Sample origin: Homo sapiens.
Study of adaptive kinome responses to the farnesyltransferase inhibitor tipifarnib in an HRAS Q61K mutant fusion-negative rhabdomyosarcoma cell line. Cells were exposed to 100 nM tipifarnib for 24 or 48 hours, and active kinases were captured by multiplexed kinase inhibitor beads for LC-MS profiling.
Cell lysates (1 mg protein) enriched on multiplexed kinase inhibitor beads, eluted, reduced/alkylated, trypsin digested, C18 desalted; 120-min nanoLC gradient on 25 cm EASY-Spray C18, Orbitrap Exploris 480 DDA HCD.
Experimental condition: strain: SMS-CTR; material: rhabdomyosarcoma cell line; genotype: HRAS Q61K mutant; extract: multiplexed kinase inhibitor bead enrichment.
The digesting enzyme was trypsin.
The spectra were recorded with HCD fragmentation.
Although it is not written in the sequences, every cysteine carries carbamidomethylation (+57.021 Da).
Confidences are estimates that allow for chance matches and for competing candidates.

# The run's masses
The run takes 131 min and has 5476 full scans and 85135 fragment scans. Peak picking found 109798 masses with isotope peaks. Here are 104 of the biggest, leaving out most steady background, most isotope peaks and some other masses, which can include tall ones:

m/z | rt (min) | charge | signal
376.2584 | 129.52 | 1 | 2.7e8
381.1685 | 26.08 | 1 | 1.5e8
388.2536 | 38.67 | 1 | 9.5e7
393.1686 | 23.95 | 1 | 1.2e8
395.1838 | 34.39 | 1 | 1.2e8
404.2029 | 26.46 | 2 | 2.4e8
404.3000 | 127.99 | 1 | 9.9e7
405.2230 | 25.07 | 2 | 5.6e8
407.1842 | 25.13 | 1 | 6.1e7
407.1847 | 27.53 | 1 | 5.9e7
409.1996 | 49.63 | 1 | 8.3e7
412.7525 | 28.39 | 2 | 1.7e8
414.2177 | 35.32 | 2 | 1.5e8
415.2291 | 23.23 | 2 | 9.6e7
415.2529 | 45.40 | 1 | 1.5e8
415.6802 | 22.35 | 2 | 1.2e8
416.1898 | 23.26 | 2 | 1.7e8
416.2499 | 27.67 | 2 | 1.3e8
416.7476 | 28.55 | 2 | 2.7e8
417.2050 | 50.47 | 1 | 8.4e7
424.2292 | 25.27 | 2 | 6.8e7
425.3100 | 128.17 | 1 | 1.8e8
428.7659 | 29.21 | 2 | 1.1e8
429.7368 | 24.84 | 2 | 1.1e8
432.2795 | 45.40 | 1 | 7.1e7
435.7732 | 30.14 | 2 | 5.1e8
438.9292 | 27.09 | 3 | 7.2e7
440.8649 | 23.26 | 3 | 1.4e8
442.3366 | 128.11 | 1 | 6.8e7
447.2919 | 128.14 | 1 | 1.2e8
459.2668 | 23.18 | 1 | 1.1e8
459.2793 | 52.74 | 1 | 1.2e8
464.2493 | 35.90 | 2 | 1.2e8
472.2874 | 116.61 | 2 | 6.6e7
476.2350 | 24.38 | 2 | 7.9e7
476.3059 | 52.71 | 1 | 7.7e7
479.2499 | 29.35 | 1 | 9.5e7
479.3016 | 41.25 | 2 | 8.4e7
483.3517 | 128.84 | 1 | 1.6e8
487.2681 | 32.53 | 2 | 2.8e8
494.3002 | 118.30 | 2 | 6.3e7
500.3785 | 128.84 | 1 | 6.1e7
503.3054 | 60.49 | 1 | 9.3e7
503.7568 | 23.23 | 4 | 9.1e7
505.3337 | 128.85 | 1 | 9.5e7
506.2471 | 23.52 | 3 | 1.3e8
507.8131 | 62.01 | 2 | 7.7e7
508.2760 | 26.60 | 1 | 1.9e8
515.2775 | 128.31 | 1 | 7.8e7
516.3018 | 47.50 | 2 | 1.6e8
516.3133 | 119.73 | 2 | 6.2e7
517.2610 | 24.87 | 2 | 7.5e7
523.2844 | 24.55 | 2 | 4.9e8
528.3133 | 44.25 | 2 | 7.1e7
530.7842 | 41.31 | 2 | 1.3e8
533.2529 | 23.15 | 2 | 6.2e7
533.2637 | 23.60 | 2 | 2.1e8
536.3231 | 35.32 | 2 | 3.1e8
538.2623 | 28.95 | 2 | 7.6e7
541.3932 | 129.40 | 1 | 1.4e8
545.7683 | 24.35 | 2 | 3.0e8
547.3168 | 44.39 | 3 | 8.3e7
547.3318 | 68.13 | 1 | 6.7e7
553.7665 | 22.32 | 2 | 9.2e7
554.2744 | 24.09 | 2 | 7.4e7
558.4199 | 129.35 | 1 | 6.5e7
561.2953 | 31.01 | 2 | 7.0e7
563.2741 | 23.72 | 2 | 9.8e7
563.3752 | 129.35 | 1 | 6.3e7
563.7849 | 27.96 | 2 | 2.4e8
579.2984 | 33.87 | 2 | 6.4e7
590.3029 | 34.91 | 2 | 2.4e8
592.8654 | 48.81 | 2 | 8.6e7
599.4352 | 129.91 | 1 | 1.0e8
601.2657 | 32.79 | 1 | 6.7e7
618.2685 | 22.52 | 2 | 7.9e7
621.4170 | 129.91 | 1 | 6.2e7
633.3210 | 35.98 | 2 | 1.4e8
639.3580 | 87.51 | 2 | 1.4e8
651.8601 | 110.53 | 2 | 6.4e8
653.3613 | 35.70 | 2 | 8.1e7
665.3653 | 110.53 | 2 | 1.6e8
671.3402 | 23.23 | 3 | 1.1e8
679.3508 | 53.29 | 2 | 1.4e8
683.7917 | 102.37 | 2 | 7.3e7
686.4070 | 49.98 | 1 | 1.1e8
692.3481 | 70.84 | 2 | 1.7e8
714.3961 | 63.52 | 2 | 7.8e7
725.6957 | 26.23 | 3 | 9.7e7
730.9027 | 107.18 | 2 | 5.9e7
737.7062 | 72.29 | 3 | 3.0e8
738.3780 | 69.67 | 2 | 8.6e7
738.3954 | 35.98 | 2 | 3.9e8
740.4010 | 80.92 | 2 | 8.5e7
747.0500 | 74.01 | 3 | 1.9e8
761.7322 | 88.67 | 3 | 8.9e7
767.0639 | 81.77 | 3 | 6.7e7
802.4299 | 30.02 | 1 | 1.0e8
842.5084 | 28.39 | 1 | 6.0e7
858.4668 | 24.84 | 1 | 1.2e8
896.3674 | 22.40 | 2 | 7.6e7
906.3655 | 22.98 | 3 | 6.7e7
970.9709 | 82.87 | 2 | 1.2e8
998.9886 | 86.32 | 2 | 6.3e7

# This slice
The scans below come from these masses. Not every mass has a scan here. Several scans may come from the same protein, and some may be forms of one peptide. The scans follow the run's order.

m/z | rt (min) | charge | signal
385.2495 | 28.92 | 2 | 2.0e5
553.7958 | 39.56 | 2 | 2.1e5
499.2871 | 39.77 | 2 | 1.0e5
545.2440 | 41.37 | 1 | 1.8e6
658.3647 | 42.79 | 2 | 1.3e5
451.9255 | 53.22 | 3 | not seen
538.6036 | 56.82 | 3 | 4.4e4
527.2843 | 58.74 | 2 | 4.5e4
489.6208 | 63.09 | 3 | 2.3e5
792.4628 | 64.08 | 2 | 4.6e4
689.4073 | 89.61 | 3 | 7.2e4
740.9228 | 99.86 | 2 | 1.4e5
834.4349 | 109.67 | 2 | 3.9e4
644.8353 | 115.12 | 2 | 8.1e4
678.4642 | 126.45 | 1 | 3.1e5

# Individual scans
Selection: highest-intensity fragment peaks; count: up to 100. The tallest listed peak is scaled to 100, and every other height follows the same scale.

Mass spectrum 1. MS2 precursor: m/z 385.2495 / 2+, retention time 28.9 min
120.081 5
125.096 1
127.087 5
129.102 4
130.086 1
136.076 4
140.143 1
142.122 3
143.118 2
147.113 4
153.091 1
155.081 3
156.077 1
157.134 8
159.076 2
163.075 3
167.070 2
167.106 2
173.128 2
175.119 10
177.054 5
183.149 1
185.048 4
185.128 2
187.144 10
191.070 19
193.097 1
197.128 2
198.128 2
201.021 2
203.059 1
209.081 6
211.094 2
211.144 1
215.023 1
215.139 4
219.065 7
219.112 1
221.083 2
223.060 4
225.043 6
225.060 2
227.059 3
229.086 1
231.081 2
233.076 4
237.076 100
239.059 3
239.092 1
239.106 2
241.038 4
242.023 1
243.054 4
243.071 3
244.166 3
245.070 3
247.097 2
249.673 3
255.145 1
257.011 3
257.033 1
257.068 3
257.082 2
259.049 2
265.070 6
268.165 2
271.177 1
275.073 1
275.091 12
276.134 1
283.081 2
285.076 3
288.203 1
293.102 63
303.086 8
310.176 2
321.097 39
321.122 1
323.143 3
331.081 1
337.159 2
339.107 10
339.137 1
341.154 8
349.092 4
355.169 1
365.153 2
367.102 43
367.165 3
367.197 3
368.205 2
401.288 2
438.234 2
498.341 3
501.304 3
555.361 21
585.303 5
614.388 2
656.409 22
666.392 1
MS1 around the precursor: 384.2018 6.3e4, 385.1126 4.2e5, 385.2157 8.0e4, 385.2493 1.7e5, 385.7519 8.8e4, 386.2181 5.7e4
Plausible peptides:
1) ITGPLIR, very likely
Fragment annotation:
175.12	y1
288.20	y2
401.29	y3
498.34	y4
249.67	y4++
555.36	y5
656.41	y6
215.14	b2
271.18	y2-NH3
197.13	b2-H2O
187.14	a2
244.17	a3

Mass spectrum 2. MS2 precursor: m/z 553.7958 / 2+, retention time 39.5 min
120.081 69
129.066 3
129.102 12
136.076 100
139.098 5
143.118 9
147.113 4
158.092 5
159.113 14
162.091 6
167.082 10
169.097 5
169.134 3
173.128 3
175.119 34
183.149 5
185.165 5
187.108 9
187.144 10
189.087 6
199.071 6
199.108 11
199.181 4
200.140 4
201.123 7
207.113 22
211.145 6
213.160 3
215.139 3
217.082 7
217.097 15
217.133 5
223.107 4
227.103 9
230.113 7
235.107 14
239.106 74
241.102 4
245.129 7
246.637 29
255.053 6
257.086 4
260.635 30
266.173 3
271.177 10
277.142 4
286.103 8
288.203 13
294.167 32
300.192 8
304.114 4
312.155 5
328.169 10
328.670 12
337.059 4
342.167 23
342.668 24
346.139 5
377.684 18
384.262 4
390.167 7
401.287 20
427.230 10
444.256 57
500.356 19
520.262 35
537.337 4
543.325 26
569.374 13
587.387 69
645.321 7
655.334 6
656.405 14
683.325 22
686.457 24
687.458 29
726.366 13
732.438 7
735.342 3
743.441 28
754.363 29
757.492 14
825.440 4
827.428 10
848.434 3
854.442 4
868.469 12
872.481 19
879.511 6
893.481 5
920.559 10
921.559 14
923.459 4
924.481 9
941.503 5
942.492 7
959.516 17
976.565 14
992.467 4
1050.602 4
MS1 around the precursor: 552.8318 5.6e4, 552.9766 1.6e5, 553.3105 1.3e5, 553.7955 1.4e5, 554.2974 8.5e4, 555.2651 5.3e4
Plausible peptides:
1) FSESLVPTAR, near certain
Fragment annotation:
175.12	y1
444.26	y4
543.33	y5
656.41	y6
743.44	y7
872.48	y8
959.52	y9
235.11	b2
158.09	y1-NH3
427.23	y4-NH3
941.50	y9-H2O
942.49	y9-NH3
217.10	b2-H2O
346.14	b3-H2O
645.32	b6-H2O
207.11	a2
286.10	int. SES-H2O
300.19	int. SLV
304.11	int. SES
120.08	imm(F)

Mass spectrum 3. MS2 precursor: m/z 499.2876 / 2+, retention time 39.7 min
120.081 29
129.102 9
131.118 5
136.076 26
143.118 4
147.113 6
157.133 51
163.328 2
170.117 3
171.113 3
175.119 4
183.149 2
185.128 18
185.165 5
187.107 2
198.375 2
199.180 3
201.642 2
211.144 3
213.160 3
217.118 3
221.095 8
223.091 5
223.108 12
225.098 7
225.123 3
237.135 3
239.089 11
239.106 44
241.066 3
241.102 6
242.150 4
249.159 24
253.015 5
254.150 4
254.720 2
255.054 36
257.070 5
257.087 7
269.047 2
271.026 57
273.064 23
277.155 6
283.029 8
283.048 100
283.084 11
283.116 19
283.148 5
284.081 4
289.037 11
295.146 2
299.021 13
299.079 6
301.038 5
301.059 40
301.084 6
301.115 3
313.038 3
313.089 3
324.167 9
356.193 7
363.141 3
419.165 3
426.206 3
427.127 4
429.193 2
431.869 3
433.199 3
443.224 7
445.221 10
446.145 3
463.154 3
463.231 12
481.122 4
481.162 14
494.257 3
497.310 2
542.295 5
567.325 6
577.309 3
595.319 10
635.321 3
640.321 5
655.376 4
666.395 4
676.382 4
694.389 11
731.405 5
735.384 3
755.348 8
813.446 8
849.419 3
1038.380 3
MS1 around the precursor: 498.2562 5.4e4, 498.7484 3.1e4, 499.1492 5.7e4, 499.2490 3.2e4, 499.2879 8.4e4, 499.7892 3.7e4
Plausible peptides:
1) ALGTLVSHVT, likely
Fragment annotation:
356.19	y3
443.22	y4
542.30	y5
655.38	y6
813.45	y8
185.13	b2
242.15	b3
157.13	a2

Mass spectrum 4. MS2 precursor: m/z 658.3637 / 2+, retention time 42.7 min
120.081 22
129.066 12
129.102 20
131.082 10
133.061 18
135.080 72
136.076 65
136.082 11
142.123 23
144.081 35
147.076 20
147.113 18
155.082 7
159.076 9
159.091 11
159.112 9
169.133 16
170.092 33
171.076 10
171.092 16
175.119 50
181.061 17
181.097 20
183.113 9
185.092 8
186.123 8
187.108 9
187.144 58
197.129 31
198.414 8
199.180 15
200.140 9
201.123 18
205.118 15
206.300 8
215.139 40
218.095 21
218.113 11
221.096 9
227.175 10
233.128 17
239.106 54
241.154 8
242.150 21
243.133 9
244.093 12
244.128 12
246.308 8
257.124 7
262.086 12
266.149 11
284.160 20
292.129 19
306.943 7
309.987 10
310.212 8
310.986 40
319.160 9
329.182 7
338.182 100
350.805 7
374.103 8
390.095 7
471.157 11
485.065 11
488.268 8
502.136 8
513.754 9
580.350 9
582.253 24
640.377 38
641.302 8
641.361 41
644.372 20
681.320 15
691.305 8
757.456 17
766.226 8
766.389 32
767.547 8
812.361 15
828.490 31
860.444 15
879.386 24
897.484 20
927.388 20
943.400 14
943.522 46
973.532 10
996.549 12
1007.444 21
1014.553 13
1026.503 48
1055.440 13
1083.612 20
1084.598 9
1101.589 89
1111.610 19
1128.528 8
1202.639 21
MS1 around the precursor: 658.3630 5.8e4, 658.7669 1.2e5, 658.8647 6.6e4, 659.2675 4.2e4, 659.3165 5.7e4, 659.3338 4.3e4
Plausible peptides:
1) LTSADALRPSVVS, near certain
Fragment annotation:
205.12	y2
488.27	y5
644.37	y6
757.46	y7
828.49	y8
943.52	y9
1014.55	y10
1101.59	y11
1202.64	y12
215.14	b2
1111.61	b11
187.11	y2-H2O
996.55	y10-H2O
197.13	b2-H2O
284.16	b3-H2O
187.14	a2
1083.61	a11

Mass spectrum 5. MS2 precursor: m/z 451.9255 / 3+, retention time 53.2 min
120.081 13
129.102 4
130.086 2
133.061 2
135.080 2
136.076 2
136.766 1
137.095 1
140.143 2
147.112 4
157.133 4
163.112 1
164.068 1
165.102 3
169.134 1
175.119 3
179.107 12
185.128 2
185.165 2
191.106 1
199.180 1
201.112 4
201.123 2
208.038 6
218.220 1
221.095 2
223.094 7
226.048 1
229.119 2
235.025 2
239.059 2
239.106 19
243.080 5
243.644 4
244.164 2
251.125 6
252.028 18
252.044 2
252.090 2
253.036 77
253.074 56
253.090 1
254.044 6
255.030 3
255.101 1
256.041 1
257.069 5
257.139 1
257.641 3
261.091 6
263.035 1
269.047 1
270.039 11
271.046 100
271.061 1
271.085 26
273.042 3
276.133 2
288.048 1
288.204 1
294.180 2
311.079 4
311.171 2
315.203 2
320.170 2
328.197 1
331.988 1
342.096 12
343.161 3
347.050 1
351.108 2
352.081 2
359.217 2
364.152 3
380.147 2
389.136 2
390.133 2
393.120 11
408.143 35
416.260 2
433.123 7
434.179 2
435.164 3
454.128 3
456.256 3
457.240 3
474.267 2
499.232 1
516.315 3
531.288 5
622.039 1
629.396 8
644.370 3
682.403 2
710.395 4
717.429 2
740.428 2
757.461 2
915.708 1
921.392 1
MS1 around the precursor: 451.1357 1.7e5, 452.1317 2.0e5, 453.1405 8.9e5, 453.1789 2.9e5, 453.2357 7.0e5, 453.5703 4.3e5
Plausible peptides:
1) YRPPPVLDALGR, toss-up
Fragment annotation:
175.12	y1
416.26	y4
531.29	y5
644.37	y6
320.17	b2
257.64	b4++
710.40	b6
328.20	y3-NH3
257.14	y5-H2O++
682.40	a6
136.08	imm(Y)

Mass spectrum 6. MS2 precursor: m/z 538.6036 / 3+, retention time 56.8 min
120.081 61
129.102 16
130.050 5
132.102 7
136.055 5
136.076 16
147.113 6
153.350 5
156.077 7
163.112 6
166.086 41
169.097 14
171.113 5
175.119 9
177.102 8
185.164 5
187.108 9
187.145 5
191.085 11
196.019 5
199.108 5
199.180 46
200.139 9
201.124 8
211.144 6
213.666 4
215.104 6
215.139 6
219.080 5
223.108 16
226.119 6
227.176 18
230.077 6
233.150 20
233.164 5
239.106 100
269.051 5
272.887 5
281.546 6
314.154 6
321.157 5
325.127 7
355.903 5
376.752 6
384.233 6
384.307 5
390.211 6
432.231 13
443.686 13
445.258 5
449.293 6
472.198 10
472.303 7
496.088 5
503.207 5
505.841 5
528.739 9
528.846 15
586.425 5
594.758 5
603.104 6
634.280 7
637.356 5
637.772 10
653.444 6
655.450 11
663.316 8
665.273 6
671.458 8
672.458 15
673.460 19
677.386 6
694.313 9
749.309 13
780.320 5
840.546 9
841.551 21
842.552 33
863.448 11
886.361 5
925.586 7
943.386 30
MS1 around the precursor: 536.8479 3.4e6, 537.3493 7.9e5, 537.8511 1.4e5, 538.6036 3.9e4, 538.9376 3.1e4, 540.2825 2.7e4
Plausible peptides:
1) LLLSMLGHDEDNTR, near certain
Fragment annotation:
175.12	y1
390.21	y3
634.28	y5
749.31	y6
886.36	y7
443.69	y7++
943.39	y8
472.20	y8++
528.74	y9++
637.77	y11++
694.31	y12++
227.18	b2
199.18	a2

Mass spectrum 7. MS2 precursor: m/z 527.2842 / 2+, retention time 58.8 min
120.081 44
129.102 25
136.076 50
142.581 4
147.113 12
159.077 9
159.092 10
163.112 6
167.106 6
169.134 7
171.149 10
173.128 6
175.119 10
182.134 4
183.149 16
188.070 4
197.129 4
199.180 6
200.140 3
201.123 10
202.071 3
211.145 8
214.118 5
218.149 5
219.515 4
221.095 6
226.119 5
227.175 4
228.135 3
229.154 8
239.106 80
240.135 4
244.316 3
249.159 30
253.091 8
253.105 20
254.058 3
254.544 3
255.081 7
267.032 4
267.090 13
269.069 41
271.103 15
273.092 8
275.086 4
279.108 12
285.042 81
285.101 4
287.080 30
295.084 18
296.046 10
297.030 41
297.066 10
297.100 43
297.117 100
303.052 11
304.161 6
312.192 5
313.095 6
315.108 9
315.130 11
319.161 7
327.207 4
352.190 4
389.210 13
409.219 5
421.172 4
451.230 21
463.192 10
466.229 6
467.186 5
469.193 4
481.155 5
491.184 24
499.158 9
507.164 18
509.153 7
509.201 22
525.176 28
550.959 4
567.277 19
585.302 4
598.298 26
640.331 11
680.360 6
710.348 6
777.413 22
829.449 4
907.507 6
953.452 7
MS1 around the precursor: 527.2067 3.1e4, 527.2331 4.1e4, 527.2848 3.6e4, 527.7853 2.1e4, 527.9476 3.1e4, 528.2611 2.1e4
Plausible peptides:
1) YLPITFGDK, very likely
Fragment annotation:
147.11	y1
319.16	y3
466.23	y4
567.28	y5
680.36	y6
777.41	y7
389.21	y7++
129.10	y1-H2O
249.16	a2
120.08	imm(F)
136.08	imm(Y)

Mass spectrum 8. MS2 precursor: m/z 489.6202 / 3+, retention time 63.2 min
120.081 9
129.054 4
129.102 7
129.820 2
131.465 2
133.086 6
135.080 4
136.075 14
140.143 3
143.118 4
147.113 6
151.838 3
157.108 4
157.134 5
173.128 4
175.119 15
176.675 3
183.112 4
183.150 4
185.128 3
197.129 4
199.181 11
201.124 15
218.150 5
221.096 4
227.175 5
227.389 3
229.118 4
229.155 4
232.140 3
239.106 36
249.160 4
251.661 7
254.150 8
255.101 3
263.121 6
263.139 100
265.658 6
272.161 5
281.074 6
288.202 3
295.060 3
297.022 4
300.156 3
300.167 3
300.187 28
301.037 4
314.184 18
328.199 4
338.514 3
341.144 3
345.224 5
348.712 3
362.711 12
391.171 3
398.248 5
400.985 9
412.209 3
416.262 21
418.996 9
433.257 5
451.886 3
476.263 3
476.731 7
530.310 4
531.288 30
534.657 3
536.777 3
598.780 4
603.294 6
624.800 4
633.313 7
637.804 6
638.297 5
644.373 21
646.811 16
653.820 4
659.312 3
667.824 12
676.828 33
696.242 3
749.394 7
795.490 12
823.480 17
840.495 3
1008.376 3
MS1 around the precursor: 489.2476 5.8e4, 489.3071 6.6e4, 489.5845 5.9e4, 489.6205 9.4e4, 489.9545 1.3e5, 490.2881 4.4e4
Plausible peptides:
1) LYRPPPVLDALGR, near certain
Fragment annotation:
175.12	y1
232.14	y2
345.22	y3
416.26	y4
531.29	y5
644.37	y6
840.50	y8
433.26	b3
530.31	b4
265.66	b4++
314.18	b5++
362.71	b6++
823.48	b7
157.11	y1-H2O
328.20	y3-NH3
398.25	y4-H2O
249.16	a2
795.49	a7
300.16	int. LDA
136.08	imm(Y)

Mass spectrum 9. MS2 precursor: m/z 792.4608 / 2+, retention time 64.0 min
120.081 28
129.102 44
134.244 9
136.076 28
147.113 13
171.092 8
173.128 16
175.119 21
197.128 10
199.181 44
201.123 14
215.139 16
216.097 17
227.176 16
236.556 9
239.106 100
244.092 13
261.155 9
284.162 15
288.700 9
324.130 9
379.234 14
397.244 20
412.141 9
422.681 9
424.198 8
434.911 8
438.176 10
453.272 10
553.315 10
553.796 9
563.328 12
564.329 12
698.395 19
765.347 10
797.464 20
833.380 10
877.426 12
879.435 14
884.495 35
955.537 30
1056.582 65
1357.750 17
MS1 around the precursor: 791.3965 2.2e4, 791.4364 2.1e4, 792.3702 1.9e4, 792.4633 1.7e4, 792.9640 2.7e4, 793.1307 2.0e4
Plausible peptides:
1) LISTITASVQNPALR, near certain
Fragment annotation:
175.12	y1
698.40	y6
797.46	y7
884.50	y8
955.54	y9
1056.58	y10
1357.75	y13
227.18	b2
553.32	y5-NH3
397.24	b4-H2O
199.18	a2

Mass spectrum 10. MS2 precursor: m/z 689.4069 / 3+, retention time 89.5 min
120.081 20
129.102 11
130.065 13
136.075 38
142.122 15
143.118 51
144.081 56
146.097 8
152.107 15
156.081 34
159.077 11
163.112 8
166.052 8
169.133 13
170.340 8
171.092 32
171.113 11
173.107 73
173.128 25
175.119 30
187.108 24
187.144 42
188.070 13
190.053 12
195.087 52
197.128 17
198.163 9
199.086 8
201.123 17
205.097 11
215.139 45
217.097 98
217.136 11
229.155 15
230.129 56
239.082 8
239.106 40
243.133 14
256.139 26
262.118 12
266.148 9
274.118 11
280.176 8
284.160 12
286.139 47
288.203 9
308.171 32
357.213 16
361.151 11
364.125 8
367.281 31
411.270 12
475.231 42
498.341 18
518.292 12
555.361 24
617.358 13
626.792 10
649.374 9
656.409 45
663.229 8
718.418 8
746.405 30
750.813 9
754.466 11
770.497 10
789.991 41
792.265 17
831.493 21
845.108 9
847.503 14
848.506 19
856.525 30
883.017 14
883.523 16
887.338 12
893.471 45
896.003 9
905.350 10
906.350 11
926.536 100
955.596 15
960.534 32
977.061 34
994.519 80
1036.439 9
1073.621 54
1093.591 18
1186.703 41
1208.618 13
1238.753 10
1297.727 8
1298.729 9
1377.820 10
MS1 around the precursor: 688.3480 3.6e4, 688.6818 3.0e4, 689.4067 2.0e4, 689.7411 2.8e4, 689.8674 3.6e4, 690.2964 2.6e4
Compared with scan 4, this peptide measures about 750.49 Da heavier. The peaks in common include that scan's b2. Shifted by that mass: scan 4's y2 to 955.60 (y9 here), y5 to 1238.75 (y12 here).
Plausible peptides:
1) LTSADALRPSVVSITGPLIR, near certain
Fragment annotation:
175.12	y1
288.20	y2
498.34	y4
555.36	y5
656.41	y6
856.53	y8
955.60	y9
1238.75	y12
754.47	y14++
789.99	y15++
847.50	y16++
883.02	y17++
926.54	y18++
977.06	y19++
215.14	b2
1377.82	y13-NH3
197.13	b2-H2O
284.16	b3-H2O
1093.59	b11-H2O
187.14	a2
883.52	y17++ isotope

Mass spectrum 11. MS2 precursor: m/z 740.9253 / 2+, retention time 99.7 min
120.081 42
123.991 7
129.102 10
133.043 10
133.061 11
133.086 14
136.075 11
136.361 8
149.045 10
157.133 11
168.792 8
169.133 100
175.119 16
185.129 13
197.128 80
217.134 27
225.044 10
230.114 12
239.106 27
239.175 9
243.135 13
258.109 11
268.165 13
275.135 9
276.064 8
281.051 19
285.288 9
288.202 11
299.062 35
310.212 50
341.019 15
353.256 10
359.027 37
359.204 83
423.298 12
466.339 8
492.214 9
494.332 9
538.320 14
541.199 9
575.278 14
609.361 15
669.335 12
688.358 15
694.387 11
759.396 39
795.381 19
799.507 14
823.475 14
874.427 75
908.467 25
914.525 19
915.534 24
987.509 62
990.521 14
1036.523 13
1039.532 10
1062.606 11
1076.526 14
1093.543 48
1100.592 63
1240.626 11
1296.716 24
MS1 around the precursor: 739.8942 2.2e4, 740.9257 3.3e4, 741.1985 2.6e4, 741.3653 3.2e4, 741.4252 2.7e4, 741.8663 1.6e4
Plausible peptides:
1) IAPVLLDALTDPSR, near certain
Fragment annotation:
175.12	y1
359.20	y3
575.28	y5
688.36	y6
759.40	y7
874.43	y8
987.51	y9
1100.59	y10
1296.72	y12
185.13	b2
494.33	b5
157.13	a2
466.34	a5
268.17	int. APV
310.21	int. PVL
423.30	int. PVLL
538.32	int. PVLLD
609.36	int. PVLLDA

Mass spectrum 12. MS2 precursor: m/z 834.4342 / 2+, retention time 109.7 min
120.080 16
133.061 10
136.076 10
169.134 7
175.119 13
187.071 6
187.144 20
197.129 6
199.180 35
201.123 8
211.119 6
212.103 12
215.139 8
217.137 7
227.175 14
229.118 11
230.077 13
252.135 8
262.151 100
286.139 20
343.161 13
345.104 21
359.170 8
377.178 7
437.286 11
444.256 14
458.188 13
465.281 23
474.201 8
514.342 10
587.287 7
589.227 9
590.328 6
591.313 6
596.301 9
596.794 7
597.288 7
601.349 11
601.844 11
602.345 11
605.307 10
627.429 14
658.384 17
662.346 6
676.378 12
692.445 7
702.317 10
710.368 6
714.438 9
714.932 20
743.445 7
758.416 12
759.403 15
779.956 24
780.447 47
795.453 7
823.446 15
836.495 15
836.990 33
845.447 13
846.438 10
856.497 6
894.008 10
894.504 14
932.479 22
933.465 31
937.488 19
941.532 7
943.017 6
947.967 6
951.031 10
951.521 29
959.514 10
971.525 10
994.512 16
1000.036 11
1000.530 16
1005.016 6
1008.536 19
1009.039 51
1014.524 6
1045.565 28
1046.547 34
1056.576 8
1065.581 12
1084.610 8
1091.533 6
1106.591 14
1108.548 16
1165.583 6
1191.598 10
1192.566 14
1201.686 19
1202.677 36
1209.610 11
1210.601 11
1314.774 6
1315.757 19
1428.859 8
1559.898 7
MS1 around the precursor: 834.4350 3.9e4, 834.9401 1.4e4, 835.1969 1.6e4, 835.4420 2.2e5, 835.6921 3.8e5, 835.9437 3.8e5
Against scan 2, this peptide measures about 561.28 Da heavier. Recurring here: scan 2's y1, y4, y7 and y9.
Plausible peptides:
1) DAVLYFSESLVPTAR, very likely
Fragment annotation:
175.12	y1
444.26	y4
743.45	y7
959.51	y9
1106.59	y10
187.07	b2
286.14	b3
120.08	imm(F)
136.08	imm(Y)

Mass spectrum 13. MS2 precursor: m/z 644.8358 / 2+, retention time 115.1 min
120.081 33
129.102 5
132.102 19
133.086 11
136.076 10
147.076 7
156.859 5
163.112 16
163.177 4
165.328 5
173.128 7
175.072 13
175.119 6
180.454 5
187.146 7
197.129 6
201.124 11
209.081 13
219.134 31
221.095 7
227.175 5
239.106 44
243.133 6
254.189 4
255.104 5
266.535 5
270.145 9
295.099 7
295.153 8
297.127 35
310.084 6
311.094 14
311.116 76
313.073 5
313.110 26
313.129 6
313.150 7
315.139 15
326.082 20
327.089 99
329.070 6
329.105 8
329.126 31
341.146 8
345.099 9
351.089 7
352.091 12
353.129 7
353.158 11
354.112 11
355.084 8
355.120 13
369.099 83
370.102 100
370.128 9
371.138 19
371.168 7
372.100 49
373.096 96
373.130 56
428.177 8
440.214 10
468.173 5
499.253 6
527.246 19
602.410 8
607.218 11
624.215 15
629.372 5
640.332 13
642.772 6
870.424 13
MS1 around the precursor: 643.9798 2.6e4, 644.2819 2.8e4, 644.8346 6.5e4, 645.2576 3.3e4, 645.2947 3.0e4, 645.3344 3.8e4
Plausible peptides:
1) SPENVIETISSL, very likely
Fragment annotation:
132.10	y1
219.13	y2
428.18	b4
527.25	b5
640.33	b6
870.42	b8
201.12	y2-H2O
499.25	a5

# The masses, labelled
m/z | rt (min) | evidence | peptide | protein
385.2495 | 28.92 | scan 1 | ITGPLIR | GCN1
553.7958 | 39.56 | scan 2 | FSESLVPTAR | GCN1
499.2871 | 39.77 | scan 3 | ALGTLVSHVT (uncertain) | GCN1, if the peptide is right
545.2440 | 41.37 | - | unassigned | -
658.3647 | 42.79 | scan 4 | LTSADALRPSVVS | GCN1
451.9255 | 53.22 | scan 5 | YRPPPVLDALGR (uncertain) | GCN1, if the peptide is right
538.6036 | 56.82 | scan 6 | LLLSMLGHDEDNTR | GCN1
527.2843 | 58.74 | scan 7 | YLPITFGDK | GCN1
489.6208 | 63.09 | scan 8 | LYRPPPVLDALGR | GCN1
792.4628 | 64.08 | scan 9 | LISTITASVQNPALR | GCN1
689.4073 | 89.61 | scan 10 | LTSADALRPSVVSITGPLIR | GCN1
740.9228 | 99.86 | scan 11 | IAPVLLDALTDPSR | GCN1
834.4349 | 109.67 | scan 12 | DAVLYFSESLVPTAR | GCN1
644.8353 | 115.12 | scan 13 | SPENVIETISSL | GCN1
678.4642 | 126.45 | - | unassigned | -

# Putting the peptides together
- Scans 1, 2, 4, 6, 7, 8, 9, 10, 11, 12 and 13: 11 peptides of Stalled ribosome sensor GCN1 (GCN1, Q92616). These scans cover residues 273-284, 742-756, 1209-1221, 1577-1590, 1762-1770, 1997-2011, 2293-2312 and 2430-2443 of its 2671 residues. Scans 3 and 5 may belong here too.